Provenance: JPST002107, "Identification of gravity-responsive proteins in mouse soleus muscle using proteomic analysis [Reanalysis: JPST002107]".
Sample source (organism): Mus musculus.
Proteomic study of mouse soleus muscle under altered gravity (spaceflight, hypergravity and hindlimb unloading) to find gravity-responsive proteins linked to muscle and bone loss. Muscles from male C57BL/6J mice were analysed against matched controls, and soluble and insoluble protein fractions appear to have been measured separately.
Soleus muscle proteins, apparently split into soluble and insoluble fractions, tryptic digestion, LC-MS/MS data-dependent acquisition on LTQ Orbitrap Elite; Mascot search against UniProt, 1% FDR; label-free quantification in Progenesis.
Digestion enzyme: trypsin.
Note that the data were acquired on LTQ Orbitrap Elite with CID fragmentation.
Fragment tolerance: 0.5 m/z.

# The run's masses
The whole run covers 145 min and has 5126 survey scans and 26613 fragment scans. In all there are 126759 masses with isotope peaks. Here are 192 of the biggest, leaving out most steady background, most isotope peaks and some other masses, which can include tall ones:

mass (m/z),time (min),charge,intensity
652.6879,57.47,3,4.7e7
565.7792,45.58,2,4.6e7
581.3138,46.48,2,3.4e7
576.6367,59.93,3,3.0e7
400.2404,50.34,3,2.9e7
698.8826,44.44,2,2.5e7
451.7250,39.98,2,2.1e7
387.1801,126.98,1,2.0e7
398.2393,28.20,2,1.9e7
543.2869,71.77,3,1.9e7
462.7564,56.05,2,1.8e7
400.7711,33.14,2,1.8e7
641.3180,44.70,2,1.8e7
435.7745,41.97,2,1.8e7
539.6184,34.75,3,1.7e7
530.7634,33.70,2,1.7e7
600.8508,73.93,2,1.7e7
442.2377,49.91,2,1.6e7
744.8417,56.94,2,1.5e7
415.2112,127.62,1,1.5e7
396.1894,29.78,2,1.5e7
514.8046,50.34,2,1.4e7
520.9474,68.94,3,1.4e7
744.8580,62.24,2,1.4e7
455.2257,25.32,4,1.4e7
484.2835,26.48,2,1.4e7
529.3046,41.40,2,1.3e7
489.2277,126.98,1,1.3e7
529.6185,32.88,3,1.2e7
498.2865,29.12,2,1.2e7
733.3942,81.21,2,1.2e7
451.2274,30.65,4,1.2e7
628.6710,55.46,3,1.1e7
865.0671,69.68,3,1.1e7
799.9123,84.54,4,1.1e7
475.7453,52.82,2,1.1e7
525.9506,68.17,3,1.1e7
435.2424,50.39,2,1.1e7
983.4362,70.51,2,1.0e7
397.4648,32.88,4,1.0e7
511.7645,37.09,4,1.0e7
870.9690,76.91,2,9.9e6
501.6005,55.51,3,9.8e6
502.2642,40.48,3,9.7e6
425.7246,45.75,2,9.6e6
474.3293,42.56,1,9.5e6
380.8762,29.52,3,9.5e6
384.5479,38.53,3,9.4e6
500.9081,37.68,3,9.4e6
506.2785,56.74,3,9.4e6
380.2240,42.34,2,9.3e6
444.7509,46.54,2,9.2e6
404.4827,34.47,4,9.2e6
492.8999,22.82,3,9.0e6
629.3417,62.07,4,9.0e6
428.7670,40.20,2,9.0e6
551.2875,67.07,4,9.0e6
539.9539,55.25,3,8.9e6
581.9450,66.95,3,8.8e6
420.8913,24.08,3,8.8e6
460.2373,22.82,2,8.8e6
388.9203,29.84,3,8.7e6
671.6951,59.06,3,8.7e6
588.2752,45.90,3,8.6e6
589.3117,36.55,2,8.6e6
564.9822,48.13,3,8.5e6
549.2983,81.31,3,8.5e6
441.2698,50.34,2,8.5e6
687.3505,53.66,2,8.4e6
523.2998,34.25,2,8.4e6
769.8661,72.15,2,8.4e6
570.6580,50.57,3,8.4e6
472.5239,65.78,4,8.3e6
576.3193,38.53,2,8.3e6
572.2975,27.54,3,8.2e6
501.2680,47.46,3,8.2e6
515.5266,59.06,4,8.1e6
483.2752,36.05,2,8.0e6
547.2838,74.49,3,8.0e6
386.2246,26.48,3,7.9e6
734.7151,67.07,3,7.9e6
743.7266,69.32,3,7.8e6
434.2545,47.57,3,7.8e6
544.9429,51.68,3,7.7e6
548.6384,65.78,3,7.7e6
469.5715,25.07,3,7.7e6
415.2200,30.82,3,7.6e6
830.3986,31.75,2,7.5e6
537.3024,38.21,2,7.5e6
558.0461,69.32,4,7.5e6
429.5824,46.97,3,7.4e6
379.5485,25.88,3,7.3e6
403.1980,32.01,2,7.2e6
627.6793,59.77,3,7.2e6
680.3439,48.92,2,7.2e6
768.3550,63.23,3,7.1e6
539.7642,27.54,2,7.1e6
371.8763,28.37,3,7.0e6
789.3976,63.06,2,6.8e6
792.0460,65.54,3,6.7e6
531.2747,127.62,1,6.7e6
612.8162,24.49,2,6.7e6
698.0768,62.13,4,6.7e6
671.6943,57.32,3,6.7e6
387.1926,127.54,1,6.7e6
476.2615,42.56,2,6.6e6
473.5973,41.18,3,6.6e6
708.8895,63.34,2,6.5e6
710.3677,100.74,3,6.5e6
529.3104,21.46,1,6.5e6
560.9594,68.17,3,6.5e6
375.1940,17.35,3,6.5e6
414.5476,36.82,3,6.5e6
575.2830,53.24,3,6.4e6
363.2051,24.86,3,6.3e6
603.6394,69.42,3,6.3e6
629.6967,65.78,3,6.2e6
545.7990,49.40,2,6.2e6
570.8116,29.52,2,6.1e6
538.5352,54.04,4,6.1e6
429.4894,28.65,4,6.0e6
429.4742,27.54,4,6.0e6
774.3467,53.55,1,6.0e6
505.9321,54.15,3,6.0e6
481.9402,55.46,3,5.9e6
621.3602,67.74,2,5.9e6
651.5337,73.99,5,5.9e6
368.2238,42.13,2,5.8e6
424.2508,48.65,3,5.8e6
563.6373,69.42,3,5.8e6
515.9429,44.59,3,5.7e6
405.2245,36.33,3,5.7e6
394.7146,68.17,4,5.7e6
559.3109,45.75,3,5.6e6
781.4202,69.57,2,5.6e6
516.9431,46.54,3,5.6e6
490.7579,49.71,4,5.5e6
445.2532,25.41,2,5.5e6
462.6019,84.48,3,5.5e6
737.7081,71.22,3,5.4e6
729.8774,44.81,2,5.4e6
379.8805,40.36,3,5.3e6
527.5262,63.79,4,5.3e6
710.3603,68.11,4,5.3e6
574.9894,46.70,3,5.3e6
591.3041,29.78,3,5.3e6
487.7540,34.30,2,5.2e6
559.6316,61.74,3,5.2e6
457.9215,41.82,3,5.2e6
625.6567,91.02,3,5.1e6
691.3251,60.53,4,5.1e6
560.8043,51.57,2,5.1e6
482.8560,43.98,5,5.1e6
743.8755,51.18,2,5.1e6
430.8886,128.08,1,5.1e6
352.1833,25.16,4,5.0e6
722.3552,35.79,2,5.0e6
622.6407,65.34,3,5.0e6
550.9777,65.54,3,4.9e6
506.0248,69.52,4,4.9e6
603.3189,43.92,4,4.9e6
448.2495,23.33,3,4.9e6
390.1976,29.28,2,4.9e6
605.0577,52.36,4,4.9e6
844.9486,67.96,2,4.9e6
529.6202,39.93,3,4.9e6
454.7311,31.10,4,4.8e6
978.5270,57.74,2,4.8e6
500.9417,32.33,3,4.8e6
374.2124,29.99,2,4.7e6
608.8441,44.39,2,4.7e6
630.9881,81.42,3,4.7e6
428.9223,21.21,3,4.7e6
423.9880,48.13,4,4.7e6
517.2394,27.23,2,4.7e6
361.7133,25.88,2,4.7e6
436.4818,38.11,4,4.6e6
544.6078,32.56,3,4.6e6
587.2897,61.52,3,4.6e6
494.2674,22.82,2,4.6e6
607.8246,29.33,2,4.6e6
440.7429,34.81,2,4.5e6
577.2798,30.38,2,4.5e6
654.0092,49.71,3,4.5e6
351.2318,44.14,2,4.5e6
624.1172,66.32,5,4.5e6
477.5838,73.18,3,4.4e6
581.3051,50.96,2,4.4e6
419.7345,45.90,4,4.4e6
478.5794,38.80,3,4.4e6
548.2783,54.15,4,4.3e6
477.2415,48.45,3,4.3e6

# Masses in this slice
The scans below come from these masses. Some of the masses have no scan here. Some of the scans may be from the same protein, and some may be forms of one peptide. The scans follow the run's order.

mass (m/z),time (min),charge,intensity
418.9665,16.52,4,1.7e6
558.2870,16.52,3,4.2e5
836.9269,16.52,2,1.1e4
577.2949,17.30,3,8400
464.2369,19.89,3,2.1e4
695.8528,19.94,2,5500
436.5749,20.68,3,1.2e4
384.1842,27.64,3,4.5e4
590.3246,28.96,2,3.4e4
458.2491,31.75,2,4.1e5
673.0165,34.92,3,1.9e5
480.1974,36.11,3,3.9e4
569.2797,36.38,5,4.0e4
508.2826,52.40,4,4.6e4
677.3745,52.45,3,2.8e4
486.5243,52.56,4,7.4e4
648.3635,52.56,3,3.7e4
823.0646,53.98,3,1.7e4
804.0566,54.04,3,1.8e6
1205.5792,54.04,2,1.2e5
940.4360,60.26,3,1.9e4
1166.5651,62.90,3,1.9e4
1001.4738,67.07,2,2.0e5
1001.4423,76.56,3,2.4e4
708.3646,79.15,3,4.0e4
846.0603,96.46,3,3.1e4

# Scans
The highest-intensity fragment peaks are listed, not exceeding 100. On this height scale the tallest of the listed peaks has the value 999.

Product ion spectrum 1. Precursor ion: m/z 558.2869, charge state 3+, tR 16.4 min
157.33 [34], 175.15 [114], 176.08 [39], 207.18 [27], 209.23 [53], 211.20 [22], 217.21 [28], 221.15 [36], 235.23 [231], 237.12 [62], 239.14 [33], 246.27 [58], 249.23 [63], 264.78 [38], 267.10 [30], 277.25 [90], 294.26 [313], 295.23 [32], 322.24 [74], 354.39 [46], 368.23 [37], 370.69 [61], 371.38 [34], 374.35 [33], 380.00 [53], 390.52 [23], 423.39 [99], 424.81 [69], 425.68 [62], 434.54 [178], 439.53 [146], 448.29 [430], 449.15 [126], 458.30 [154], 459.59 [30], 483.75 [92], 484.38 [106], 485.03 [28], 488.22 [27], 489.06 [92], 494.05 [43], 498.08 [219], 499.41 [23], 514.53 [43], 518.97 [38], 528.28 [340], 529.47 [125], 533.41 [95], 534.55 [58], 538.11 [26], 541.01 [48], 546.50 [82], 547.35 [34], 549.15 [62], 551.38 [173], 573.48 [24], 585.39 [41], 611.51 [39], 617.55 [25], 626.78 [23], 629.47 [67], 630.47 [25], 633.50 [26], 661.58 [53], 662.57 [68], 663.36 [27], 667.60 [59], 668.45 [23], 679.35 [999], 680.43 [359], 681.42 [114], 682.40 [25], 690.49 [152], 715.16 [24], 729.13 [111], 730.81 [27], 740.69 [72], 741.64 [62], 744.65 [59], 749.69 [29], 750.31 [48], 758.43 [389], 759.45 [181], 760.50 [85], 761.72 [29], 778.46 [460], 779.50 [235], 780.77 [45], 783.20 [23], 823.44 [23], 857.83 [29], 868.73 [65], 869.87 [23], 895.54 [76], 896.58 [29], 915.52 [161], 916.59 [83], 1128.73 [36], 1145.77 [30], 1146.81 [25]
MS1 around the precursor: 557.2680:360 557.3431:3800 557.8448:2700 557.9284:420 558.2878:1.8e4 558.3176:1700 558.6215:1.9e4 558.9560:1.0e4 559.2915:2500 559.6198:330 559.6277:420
Possible sequences:
1. RHPHTEHVQQTFR [99%]
Source protein: Heat shock protein beta-7 (Hspb7, P35385)
Peak labels: [(175.15, "y(1)+"), (322.24, "y(2)+"), (423.39, "y(3)+"), (551.38, "y(4)+"), (679.35, "y(5)+"), (778.46, "y(6)+"), (915.52, "y(7)+"), (458.30, "y(7)++"), (690.49, "y(11)++"), (294.26, "b(2)+"), (528.28, "b(4)+"), (629.47, "b(5)+"), (758.43, "b(6)+"), (895.54, "b(7)+"), (448.29, "b(7)++"), (498.08, "b(8)++"), (533.41, "y(4)-H2O+"), (277.25, "b(2)-NH3+"), (439.53, "b(7)-H2O++"), (489.06, "b(8)-H2O++"), (529.47, "b(4)+ isotope"), (630.47, "b(5)+ isotope"), (680.43, "y(5)+ isotope"), (759.45, "b(6)+ isotope"), (779.50, "y(6)+ isotope"), (896.58, "b(7)+ isotope"), (916.59, "y(7)+ isotope")]

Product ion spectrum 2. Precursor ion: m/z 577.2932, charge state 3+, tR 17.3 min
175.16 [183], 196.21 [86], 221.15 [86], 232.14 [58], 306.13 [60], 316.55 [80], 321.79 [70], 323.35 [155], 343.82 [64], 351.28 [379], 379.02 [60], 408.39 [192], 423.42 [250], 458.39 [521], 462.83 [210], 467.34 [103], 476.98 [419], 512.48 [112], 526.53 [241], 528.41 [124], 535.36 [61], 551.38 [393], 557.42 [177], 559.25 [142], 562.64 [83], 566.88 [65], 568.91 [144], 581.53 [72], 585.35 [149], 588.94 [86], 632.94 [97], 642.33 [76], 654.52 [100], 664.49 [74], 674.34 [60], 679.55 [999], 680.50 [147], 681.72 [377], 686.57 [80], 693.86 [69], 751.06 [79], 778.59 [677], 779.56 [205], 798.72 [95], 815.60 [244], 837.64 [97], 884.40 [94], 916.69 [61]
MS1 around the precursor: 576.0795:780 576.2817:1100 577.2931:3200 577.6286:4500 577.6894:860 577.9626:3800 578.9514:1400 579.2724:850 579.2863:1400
Against scan 1, the neutral mass is about 57.02 Da heavier. Shared peaks include scan 1's y(1)+, y(3)+, y(4)+, y(5)+ and y(7)++. Shifted by that mass, divided by the ion's charge: that scan's b(2)+ to 351.28, b(4)+ to 585.35, b(5)+ to 686.57, b(6)+ to 815.60, b(7)++ to 476.98.
Possible sequences:
1. [Carbamidomethyl]-RHPHTEHVQQTFR [60%]
2. RH[Carbamidomethyl]PHTEHVQQTFR [10%]
3. anything else [30%]
The doubt is over which residue is modified.
Source protein: Heat shock protein beta-7 (Hspb7, P35385), if the peptide is right
Peak labels for the leading candidate: [(175.16, "y(1)+"), (423.42, "y(3)+"), (551.38, "y(4)+"), (679.55, "y(5)+"), (458.39, "y(7)++"), (306.13, "y(7)+++"), (351.28, "b(2)+"), (585.35, "b(4)+"), (686.57, "b(5)+"), (343.82, "b(5)++"), (815.60, "b(6)+"), (408.39, "b(6)++"), (476.98, "b(7)++"), (526.53, "b(8)++"), (654.52, "b(10)++"), (632.94, "y(10)-H2O++"), (581.53, "b(9)-H2O++"), (323.35, "a(2)+"), (557.42, "a(4)+"), (778.59, "y(6)+ or b(12)++"), (680.50, "y(5)+ isotope")]

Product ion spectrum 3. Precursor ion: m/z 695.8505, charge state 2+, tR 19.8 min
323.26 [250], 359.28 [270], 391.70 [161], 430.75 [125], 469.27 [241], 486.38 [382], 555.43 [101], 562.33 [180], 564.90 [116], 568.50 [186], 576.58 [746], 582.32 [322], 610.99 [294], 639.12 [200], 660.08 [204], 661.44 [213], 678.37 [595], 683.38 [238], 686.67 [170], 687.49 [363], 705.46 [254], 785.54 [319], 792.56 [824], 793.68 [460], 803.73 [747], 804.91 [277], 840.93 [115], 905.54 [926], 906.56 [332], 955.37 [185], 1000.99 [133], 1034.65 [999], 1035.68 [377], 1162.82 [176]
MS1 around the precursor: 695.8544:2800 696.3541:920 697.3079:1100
Possible sequences:
1. NNKELSESNTVR [99%]
Source protein: Titin (Ttn, A2ASS6)
Peak labels: [(576.58, "y(5)+"), (705.46, "y(6)+"), (792.56, "y(7)+"), (905.54, "y(8)+"), (1034.65, "y(9)+"), (1162.82, "y(10)+"), (639.12, "y(11)++"), (486.38, "b(4)+"), (469.27, "b(4)-NH3+"), (793.68, "y(7)+ isotope"), (906.56, "y(8)+ isotope"), (1035.68, "y(9)+ isotope")]

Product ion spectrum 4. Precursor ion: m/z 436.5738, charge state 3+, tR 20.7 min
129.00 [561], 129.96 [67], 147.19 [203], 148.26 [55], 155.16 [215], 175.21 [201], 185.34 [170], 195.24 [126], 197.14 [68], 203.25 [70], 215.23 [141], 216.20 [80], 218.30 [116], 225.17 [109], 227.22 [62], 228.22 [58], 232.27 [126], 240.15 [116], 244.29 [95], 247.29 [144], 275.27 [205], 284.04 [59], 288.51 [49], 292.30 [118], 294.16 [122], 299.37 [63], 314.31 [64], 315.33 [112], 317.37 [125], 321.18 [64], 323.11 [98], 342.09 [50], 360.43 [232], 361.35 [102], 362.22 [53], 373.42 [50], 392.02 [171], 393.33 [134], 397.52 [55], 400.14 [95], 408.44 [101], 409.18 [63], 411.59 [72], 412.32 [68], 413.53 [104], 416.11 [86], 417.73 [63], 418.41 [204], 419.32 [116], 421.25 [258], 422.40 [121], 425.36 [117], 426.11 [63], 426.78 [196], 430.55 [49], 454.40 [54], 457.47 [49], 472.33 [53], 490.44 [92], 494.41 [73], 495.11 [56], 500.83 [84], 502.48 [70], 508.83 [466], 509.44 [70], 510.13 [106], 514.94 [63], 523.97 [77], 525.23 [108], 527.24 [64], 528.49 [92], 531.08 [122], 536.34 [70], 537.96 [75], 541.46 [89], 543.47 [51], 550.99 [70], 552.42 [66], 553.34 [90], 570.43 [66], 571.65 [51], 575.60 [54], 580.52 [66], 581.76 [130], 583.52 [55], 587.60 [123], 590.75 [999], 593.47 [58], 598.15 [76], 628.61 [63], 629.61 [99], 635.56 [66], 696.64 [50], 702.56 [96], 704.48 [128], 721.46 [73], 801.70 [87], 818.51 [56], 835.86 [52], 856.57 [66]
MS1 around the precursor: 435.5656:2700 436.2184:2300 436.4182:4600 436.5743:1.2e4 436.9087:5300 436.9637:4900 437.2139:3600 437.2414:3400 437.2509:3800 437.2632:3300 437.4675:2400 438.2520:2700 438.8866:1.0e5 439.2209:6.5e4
Possible sequences:
1. KYSQVDNLKGR [99%]
Source protein: Actin-binding Rho-activating protein (Abra, Q8BUZ1)
Peak labels: [(175.21, "y(1)+"), (232.27, "y(2)+"), (360.43, "y(3)+"), (587.60, "y(5)+"), (702.56, "y(6)+"), (801.70, "y(7)+"), (508.83, "y(9)++"), (590.75, "y(10)++"), (292.30, "b(2)+"), (721.46, "b(6)+"), (418.41, "b(7)++"), (215.23, "y(2)-NH3+"), (275.27, "b(2)-NH3+"), (490.44, "b(4)-NH3+")]

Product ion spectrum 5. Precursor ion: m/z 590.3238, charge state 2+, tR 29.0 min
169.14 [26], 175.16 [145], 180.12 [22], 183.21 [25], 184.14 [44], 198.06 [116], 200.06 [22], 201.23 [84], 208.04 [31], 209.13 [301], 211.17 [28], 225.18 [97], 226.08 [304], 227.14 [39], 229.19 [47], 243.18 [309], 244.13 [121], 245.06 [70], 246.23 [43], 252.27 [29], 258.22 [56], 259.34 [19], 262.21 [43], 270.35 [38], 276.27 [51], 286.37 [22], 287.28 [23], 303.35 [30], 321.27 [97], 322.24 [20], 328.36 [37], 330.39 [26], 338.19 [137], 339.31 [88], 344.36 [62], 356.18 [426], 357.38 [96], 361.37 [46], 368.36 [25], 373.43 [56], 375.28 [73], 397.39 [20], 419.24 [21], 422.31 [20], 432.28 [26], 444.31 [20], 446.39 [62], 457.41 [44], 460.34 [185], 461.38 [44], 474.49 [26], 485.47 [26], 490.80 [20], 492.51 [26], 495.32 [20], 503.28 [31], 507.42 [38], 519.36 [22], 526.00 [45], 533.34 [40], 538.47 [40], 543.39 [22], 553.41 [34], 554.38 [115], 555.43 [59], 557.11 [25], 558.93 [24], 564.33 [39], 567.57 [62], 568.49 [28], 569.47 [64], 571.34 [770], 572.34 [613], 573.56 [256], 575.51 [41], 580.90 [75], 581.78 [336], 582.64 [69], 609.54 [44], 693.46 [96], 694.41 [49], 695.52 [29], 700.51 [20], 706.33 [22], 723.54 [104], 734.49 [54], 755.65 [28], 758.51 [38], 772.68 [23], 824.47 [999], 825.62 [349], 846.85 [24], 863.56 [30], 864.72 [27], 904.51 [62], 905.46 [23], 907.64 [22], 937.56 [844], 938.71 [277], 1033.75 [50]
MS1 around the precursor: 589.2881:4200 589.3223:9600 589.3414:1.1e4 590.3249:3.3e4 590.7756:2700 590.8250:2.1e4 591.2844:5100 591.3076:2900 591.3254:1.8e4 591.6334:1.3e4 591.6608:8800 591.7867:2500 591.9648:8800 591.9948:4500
Possible sequences:
1. NKITNYGIEK [99%]
Source protein: Keratocan (Kera, O35367)
Peak labels: [(276.27, "y(2)+"), (446.39, "y(4)+"), (723.54, "y(6)+"), (824.47, "y(7)+"), (937.56, "y(8)+"), (243.18, "b(2)+"), (356.18, "b(3)+"), (457.41, "b(4)+"), (571.34, "b(5)+"), (734.49, "b(6)+"), (904.51, "b(8)+"), (258.22, "y(2)-H2O+"), (460.34, "y(8)-H2O++"), (225.18, "b(2)-H2O+"), (226.08, "b(2)-NH3+"), (338.19, "b(3)-H2O+"), (553.41, "b(5)-H2O+"), (554.38, "b(5)-NH3+"), (328.36, "a(3)+"), (581.78, "precursor-H2O++"), (357.38, "b(3)+ isotope"), (825.62, "y(7)+ isotope"), (905.46, "b(8)+ isotope"), (938.71, "y(8)+ isotope")]

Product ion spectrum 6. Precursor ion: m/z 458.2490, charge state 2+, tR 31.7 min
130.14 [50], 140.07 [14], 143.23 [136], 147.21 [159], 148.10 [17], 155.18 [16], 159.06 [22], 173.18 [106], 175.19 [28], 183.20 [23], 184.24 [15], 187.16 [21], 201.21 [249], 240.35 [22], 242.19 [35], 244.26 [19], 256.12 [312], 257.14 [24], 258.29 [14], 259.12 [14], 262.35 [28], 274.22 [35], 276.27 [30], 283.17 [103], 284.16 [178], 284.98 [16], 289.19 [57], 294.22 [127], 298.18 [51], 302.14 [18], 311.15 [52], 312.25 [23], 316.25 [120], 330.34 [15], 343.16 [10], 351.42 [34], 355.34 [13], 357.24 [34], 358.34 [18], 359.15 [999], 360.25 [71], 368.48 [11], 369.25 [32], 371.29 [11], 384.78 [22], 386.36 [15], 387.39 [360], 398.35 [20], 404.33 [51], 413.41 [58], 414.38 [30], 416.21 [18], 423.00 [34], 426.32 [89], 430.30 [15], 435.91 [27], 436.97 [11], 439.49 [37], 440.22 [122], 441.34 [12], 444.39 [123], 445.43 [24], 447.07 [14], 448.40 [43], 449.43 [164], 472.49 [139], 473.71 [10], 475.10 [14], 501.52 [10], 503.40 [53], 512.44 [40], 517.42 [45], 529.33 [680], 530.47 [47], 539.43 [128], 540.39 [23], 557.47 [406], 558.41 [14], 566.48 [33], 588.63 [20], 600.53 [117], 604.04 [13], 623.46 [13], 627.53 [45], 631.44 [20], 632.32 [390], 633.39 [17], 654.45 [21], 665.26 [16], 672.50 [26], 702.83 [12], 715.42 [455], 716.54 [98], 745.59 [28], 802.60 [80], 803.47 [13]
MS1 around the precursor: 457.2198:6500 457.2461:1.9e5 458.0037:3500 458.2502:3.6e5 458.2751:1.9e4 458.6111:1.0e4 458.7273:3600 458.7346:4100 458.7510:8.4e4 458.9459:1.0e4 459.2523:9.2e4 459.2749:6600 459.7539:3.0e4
Possible sequences:
1. LSDAGLPSR [99%]
Source protein: Keratocan (Kera, O35367)
Peak labels: [(175.19, "y(1)+"), (262.35, "y(2)+"), (472.49, "y(4)+"), (529.33, "y(5)+"), (600.53, "y(6)+"), (715.42, "y(7)+"), (802.60, "y(8)+"), (201.21, "b(2)+"), (316.25, "b(3)+"), (387.39, "b(4)+"), (444.39, "b(5)+"), (557.47, "b(6)+"), (654.45, "b(7)+"), (512.44, "y(5)-NH3+"), (183.20, "b(2)-H2O+"), (369.25, "b(4)-H2O+"), (426.32, "b(5)-H2O+"), (539.43, "b(6)-H2O+"), (173.18, "a(2)+"), (449.43, "precursor-H2O++"), (445.43, "b(5)+ isotope"), (530.47, "y(5)+ isotope"), (540.39, "b(6)-H2O+ isotope"), (558.41, "b(6)+ isotope"), (716.54, "y(7)+ isotope"), (803.47, "y(8)+ isotope")]

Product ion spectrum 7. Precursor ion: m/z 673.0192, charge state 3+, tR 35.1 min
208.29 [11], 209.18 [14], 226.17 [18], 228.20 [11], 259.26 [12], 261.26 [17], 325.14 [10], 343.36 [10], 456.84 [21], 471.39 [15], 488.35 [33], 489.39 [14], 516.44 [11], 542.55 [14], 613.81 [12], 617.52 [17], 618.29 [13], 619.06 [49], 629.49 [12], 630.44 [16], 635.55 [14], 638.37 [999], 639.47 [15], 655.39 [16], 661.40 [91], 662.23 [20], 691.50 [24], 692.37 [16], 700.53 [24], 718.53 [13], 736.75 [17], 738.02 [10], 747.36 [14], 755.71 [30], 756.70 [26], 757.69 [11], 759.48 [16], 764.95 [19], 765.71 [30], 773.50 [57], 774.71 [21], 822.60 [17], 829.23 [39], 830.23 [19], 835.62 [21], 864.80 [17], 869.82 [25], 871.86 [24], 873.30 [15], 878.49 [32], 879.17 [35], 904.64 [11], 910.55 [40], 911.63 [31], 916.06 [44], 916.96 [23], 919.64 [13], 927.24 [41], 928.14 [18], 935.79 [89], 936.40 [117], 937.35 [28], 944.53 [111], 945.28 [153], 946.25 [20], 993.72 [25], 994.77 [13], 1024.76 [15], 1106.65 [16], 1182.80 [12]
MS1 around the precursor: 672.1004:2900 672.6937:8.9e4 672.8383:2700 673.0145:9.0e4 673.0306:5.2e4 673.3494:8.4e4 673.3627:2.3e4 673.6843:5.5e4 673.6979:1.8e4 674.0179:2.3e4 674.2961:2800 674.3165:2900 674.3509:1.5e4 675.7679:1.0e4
Possible sequences:
1. KGSSFQTVSALHREN[Deamidated]LNK [45%]
2. KGSSFQTVSALHR[Deamidated]ENLNK [25%]
3. KGSSFQTVSALHRENLN[Deamidated]K [15%]
4. anything else [15%]
The doubt is over which residue is modified.
Source protein: Myosin-7 (Myh7, Q91Z83) (or a close relative)
Peak labels for the leading candidate: [(945.28, "y(17)++"), (835.62, "b(8)+"), (993.72, "b(10)+"), (700.53, "b(13)++"), (879.17, "b(16)++"), (488.35, "b(10)-H2O++"), (691.50, "b(13)-H2O++"), (935.79, "b(17)++ or y(17)-H2O++"), (994.77, "b(10)+ isotope")]

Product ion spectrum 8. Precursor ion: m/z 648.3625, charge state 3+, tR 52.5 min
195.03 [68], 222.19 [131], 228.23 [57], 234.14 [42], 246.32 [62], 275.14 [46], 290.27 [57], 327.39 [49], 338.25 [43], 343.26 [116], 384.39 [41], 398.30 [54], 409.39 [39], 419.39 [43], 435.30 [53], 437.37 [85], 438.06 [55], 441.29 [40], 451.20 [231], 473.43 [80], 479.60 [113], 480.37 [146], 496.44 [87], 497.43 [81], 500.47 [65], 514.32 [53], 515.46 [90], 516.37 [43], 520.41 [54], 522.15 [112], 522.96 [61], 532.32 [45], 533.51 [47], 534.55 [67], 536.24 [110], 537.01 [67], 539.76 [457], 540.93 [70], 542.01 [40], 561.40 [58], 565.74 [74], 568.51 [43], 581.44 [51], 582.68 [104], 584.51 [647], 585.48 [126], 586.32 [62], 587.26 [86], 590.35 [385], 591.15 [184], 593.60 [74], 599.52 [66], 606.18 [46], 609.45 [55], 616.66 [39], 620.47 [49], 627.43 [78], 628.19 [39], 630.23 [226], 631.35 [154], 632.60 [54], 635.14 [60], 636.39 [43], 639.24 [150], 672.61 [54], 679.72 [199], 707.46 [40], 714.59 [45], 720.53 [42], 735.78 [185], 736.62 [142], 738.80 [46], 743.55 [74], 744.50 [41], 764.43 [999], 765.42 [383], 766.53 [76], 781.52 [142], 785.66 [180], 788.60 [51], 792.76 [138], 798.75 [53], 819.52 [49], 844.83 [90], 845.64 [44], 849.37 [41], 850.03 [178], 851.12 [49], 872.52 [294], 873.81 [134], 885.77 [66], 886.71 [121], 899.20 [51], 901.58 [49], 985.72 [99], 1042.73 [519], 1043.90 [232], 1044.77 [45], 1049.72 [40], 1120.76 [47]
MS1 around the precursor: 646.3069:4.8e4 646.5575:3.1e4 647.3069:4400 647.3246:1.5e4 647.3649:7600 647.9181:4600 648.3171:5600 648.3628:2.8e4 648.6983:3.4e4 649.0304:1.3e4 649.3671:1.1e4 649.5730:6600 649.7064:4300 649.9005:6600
Possible sequences:
1. [Carbamidomethyl]-LRNWHHGLSAQILNVK [85%]
2. anything else [15%]
Source protein: Isoform 5 of LIM domain-binding protein 3 (Ldb3, Q9JKS4-5)
Peak labels: [(246.32, "y(2)+"), (473.43, "y(4)+"), (714.59, "y(6)+"), (785.66, "y(7)+"), (872.52, "y(8)+"), (985.72, "y(9)+"), (1042.73, "y(10)+"), (522.15, "y(10)++"), (590.35, "y(11)++"), (539.76, "y(14)+++"), (327.39, "b(2)+"), (441.29, "b(3)+"), (627.43, "b(4)+"), (764.43, "b(5)+"), (901.58, "b(6)+"), (451.20, "b(6)++"), (536.24, "b(8)++"), (679.72, "b(11)++"), (735.78, "b(12)++"), (792.76, "b(13)++"), (343.26, "y(3)-NH3+"), (765.42, "b(5)+ isotope"), (1043.90, "y(10)+ isotope")]

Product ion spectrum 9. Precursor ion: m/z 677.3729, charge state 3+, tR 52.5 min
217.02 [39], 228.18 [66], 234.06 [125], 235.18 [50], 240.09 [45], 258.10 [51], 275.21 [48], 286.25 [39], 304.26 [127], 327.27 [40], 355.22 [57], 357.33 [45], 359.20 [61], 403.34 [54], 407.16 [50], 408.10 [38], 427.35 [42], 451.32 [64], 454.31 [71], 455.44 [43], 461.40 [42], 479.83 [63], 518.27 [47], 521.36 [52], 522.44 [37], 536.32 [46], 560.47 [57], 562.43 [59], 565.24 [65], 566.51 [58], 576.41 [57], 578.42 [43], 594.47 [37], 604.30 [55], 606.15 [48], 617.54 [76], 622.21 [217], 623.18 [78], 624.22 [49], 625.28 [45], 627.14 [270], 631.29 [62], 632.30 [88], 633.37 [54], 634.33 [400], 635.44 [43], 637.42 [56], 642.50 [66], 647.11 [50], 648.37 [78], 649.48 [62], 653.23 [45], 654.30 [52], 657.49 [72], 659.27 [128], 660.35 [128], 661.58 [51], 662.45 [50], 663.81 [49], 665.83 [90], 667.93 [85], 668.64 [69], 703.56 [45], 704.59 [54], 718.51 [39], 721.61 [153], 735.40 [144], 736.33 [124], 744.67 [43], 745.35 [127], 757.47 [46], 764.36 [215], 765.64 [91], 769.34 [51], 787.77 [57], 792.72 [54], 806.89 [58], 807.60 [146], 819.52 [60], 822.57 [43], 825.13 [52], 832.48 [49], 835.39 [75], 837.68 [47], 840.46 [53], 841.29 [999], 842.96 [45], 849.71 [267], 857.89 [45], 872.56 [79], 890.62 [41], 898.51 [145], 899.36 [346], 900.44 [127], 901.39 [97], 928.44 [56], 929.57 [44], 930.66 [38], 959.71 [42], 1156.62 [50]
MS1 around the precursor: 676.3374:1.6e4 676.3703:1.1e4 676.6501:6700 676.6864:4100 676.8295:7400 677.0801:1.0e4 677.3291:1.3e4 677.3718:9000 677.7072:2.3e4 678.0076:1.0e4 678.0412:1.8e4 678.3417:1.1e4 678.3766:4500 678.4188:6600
Against scan 8, the neutral mass is about 87.03 Da heavier. Recurring here: that scan's b(4)+ and b(5)+. Shifted by that mass, divided by the ion's charge: scan 8's y(7)+ to 872.56 (y(8)+ here), y(10)++ to 565.24 (y(11)++ here), y(11)++ to 634.33 (y(12)++ here).
Possible sequences:
1. [Carbamidomethyl]-LRNWHHGLSAQILNVKS [85%]
2. anything else [15%]
Source protein: Isoform 5 of LIM domain-binding protein 3 (Ldb3, Q9JKS4-5)
Peak labels: [(234.06, "y(2)+"), (872.56, "y(8)+"), (565.24, "y(11)++"), (634.33, "y(12)++"), (627.14, "b(4)+"), (764.36, "b(5)+"), (849.71, "b(14)++"), (899.36, "b(15)++")]

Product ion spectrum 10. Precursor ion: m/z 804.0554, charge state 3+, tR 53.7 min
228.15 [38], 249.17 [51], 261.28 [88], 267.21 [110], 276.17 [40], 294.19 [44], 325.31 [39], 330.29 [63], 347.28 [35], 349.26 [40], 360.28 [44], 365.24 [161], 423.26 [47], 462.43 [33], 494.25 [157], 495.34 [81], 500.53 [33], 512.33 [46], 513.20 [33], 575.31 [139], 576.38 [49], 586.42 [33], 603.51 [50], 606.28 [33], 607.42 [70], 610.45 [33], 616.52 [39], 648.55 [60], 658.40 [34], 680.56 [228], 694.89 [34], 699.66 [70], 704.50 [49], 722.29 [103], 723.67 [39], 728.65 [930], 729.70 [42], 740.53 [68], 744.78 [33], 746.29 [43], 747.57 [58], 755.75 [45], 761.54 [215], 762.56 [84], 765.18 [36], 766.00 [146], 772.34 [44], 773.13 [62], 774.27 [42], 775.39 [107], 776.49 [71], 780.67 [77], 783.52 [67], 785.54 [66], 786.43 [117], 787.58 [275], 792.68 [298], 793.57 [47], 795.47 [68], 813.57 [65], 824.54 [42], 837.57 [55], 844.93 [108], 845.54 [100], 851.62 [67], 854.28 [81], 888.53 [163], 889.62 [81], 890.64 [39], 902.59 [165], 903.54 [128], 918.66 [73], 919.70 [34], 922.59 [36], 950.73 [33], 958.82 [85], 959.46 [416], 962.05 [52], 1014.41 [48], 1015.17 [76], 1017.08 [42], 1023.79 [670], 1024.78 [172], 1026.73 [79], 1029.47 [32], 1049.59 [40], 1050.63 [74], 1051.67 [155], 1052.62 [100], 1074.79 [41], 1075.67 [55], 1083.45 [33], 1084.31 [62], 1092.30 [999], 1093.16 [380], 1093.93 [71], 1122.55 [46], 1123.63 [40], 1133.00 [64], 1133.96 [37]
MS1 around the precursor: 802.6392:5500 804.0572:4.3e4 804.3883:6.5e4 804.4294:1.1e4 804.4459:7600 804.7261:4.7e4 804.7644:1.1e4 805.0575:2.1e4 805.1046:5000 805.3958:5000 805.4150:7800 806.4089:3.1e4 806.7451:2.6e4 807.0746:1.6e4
Possible sequences:
1. VQHELDEAEERADIAESQVNK [99%]
Source protein: Myosin-7 (Myh7, Q91Z83) (or a close relative)
Peak labels: [(261.28, "y(2)+"), (360.28, "y(3)+"), (575.31, "y(5)+"), (775.39, "y(7)+"), (888.53, "y(8)+"), (680.56, "y(12)++"), (902.59, "y(16)++"), (959.46, "y(17)++"), (1023.79, "y(18)++"), (1092.30, "y(19)++"), (728.65, "y(19)+++"), (228.15, "b(2)+"), (365.24, "b(3)+"), (494.25, "b(4)+"), (722.29, "b(6)+"), (854.28, "b(15)++"), (844.93, "y(15)++ or b(15)-H2O++"), (576.38, "y(5)+ isotope"), (889.62, "y(8)+ isotope")]

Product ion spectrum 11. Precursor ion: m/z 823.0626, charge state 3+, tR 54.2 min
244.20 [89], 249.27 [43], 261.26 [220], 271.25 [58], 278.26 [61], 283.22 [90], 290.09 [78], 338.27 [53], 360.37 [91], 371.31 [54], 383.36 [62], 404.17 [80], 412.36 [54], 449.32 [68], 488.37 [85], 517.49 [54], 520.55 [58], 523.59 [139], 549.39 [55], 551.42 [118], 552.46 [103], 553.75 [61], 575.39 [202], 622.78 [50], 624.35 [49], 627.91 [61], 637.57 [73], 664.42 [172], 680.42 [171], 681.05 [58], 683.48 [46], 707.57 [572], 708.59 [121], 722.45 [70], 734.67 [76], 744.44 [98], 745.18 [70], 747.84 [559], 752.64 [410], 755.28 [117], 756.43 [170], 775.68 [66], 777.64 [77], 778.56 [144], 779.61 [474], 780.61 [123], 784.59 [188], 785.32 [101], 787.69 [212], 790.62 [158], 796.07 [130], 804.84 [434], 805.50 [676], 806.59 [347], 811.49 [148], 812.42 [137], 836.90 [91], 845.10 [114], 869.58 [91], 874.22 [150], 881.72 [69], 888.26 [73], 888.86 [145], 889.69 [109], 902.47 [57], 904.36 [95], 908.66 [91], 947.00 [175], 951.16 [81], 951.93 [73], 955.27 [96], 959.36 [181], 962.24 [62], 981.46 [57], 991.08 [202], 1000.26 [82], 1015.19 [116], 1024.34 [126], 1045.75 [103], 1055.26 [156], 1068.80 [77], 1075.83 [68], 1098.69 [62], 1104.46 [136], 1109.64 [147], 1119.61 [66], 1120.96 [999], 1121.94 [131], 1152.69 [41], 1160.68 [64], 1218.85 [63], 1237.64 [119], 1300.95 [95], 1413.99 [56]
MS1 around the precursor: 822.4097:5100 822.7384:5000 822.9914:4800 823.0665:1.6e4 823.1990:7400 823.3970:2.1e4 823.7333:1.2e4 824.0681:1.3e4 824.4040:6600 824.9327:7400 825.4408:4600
Possible sequences:
1. VQH[Carbamidomethyl]ELDEAEERADIAESQVNK [40%]
2. [Carbamidomethyl]-VQHELDEAEERADIAESQVNK [25%]
3. VQHE[Carbamidomethyl]LDEAEERADIAESQVNK [10%]
4. anything else [25%]
The doubt is over which residue is modified.
Source protein: Myosin-7 (Myh7, Q91Z83) (or a close relative), if the peptide is right
Peak labels for the leading candidate: [(261.26, "y(2)+"), (360.37, "y(3)+"), (488.37, "y(4)+"), (575.39, "y(5)+"), (680.42, "y(12)++"), (745.18, "y(13)++"), (845.10, "y(15)++"), (902.47, "y(16)++"), (959.36, "y(17)++"), (1120.96, "y(19)++"), (747.84, "y(19)+++"), (551.42, "b(4)+"), (664.42, "b(5)+"), (779.61, "b(6)+"), (1237.64, "b(10)+"), (790.62, "b(13)++"), (947.00, "b(16)++"), (1104.46, "b(19)++"), (244.20, "y(2)-NH3+"), (1045.75, "b(18)-H2O++")]

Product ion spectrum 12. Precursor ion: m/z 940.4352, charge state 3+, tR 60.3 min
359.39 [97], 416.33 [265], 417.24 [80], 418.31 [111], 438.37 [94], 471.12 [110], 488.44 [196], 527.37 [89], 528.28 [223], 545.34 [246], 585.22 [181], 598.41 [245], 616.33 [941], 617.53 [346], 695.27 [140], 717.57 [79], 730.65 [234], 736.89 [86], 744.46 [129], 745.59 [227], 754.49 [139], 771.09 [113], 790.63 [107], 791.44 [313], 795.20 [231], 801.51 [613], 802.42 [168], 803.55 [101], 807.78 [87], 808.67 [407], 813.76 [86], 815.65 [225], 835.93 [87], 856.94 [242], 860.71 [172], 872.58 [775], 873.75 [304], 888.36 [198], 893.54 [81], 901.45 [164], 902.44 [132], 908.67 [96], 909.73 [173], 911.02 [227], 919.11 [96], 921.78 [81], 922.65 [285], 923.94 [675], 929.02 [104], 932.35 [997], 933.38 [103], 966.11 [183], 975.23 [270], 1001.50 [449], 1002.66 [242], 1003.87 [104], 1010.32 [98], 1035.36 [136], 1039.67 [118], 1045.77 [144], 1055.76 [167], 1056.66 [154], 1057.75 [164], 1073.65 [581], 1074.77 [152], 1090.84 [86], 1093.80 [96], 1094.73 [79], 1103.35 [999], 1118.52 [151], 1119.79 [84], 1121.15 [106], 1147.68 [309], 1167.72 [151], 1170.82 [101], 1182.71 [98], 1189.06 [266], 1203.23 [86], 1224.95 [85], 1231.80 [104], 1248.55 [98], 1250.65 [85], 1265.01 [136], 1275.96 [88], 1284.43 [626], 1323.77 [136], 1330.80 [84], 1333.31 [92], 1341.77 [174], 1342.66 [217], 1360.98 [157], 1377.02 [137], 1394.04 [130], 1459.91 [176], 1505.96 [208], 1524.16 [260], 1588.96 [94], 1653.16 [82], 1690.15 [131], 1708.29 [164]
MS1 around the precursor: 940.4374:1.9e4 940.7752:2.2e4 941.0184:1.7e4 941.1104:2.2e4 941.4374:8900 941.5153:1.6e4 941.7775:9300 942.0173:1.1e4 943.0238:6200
Possible sequences: no peptide assigned

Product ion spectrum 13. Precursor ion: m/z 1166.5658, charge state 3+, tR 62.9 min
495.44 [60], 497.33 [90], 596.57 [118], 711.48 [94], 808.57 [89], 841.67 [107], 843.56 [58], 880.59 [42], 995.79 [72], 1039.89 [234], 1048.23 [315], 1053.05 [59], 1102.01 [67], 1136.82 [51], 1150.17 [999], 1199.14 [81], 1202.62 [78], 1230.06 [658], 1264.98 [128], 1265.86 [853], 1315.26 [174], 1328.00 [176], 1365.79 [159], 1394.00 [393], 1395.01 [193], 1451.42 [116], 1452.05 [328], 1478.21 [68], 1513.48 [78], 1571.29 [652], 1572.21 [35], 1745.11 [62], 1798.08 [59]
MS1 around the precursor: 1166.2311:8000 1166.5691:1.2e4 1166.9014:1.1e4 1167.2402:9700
Possible sequences:
1. VAGEPAADGTVAC[Carbamidomethyl]PC[Carbamidomethyl]C[Carbamidomethyl]Q[Deamidated]APTRPQALSTNLQLSR [20%]
2. VAGEPAADGTVAC[Carbamidomethyl]PC[Carbamidomethyl]C[Carbamidomethyl]QAPTRPQALSTN[Deamidated]LQLSR [10%]
3. anything else [70%]
The doubt is over which residue is modified.
Source protein: Tripartite motif-containing protein 72 (Trim72, Q1XH17), if the peptide is right
Peak labels for the leading candidate: [(1328.00, "y(12)+"), (1102.01, "y(19)++"), (1150.17, "y(20)++"), (1230.06, "y(21)++"), (1265.86, "y(22)++"), (1315.26, "y(23)++"), (1365.79, "y(24)++"), (1394.00, "y(25)++"), (1452.05, "y(26)++"), (1571.29, "y(29)++"), (1048.23, "y(29)+++"), (596.57, "b(7)+"), (711.48, "b(8)+"), (1039.89, "b(12)+"), (841.67, "y(15)++ or a(10)+")]

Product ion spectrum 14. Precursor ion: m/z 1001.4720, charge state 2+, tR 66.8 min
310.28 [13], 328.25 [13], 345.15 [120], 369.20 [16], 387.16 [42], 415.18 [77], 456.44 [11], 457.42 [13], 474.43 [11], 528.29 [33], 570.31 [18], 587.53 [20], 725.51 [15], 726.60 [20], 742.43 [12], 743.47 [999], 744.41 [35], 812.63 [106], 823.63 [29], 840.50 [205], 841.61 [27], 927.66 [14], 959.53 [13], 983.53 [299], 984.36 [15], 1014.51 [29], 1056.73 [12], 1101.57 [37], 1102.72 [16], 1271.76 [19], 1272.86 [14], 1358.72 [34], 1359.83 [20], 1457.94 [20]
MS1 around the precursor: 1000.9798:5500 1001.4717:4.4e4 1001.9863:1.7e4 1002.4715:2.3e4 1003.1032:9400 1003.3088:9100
Possible sequences: no reliable match

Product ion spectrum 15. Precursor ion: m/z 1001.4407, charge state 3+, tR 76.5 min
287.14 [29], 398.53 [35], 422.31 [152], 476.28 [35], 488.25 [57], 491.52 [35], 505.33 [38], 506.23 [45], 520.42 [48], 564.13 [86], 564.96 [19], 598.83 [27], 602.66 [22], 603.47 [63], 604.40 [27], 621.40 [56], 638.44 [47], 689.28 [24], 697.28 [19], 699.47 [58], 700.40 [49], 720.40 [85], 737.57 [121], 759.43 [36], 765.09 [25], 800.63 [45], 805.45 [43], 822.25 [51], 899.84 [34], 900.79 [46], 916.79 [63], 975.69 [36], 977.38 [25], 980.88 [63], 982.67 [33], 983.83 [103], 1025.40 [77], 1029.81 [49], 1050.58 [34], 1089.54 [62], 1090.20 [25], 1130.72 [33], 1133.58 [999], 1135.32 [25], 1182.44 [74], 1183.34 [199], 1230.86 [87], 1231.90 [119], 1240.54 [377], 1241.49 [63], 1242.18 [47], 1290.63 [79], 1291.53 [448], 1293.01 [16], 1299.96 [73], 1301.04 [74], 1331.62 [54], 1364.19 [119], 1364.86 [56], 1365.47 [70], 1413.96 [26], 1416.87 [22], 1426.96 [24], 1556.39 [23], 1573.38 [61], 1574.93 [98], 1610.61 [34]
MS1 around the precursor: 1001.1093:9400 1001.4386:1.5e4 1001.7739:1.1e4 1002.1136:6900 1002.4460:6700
Possible sequences:
1. C[Carbamidomethyl]NFTDVSEC[Carbamidomethyl]Q[Deamidated]YTVTGLSPGDRYEFR [85%]
2. anything else [15%]
Source protein: Titin (Ttn, A2ASS6)
Peak labels: [(520.42, "y(8)++"), (564.13, "y(9)++"), (699.47, "y(12)++"), (1025.40, "y(17)++"), (1090.20, "y(18)++"), (1133.58, "y(19)++"), (1183.34, "y(20)++"), (1240.54, "y(21)++"), (1291.53, "y(22)++"), (1364.86, "y(23)++"), (422.31, "b(3)+"), (737.57, "b(6)+"), (506.23, "b(4)-NH3+"), (720.40, "b(6)-NH3+"), (1231.90, "y(21)-H2O++ or y(21)-NH3++")]

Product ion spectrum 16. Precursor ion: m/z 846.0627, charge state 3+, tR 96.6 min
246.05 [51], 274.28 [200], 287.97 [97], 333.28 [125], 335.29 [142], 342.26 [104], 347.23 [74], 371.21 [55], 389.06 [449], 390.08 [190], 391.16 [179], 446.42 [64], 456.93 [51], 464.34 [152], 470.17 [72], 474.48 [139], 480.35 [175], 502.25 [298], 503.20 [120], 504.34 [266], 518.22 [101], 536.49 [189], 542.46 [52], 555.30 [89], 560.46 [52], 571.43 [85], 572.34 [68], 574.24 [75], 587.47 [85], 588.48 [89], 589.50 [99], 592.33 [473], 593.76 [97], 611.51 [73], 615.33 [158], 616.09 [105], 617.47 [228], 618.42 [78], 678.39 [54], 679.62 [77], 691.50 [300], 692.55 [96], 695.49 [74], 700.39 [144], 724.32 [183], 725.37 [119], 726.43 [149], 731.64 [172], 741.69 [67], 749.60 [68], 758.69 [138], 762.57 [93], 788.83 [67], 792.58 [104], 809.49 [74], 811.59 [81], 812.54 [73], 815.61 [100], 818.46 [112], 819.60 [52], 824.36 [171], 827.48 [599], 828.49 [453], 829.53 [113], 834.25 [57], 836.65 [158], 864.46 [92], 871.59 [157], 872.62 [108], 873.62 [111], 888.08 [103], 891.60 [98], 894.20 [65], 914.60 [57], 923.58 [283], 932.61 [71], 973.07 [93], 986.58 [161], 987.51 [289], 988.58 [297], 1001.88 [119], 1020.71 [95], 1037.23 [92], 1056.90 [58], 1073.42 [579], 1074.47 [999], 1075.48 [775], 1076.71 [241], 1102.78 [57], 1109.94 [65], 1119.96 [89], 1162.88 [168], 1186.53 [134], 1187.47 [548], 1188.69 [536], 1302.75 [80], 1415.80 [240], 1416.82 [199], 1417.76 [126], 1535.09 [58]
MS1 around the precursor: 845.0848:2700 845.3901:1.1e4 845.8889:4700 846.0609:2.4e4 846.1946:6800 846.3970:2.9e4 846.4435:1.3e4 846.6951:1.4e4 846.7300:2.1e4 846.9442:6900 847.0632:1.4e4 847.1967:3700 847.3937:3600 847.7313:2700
Possible sequences: none found

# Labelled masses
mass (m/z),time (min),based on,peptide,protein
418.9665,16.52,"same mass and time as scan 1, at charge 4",RHPHTEHVQQTFR,Hspb7
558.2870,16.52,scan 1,RHPHTEHVQQTFR,Hspb7
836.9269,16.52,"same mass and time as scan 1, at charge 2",RHPHTEHVQQTFR,Hspb7
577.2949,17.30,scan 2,[Carbamidomethyl]-RHPHTEHVQQTFR (uncertain),"Hspb7, if the peptide is right"
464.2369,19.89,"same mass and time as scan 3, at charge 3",NNKELSESNTVR,Ttn
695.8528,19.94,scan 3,NNKELSESNTVR,Ttn
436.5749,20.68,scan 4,KYSQVDNLKGR,Abra
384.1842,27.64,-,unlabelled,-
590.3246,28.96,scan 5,NKITNYGIEK,Kera
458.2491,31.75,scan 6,LSDAGLPSR,Kera
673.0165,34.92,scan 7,KGSSFQTVSALHREN[Deamidated]LNK (site uncertain),Myh7 (or a close relative)
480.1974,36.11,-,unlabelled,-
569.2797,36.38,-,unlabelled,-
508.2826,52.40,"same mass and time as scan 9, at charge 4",[Carbamidomethyl]-LRNWHHGLSAQILNVKS,Ldb3
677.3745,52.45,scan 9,[Carbamidomethyl]-LRNWHHGLSAQILNVKS,Ldb3
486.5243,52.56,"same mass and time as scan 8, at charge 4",[Carbamidomethyl]-LRNWHHGLSAQILNVK,Ldb3
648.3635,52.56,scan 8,[Carbamidomethyl]-LRNWHHGLSAQILNVK,Ldb3
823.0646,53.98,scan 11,VQH[Carbamidomethyl]ELDEAEERADIAESQVNK (only a guess),"Myh7 (or a close relative), if the peptide is right"
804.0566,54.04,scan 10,VQHELDEAEERADIAESQVNK,Myh7 (or a close relative)
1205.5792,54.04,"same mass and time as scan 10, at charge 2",VQHELDEAEERADIAESQVNK,Myh7 (or a close relative)
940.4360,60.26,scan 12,unlabelled,-
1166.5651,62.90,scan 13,VAGEPAADGTVAC[Carbamidomethyl]PC[Carbamidomethyl]C[Carbamidomethyl]Q[Deamidated]APTRPQALSTNLQLSR (only a guess),"Trim72, if the peptide is right"
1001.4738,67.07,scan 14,unlabelled,-
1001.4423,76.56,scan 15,C[Carbamidomethyl]NFTDVSEC[Carbamidomethyl]Q[Deamidated]YTVTGLSPGDRYEFR,Ttn
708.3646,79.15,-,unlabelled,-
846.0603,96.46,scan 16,unlabelled,-

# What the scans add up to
- Scans 3 and 15: 2 peptides of Titin (Ttn, A2ASS6). These scans cover residues 4662-4673 and 29692-29716 of its 35213 residues.
- Scans 5 and 6: 2 peptides of Keratocan (Kera, O35367). These scans cover residues 106-115 and 250-258 of its 351 residues.
- Scans 7 and 10: 2 peptides of Myosin-7 (Myh7, Q91Z83). These scans cover residues 640-657 and 1899-1919 of its 1935 residues. Each could also come from a close relative. Scan 11 may belong here too.
- Scans 8 and 9: 2 peptides of Isoform 5 of LIM domain-binding protein 3 (Ldb3, Q9JKS4-5). These scans cover residues 311-327 of its 327 residues.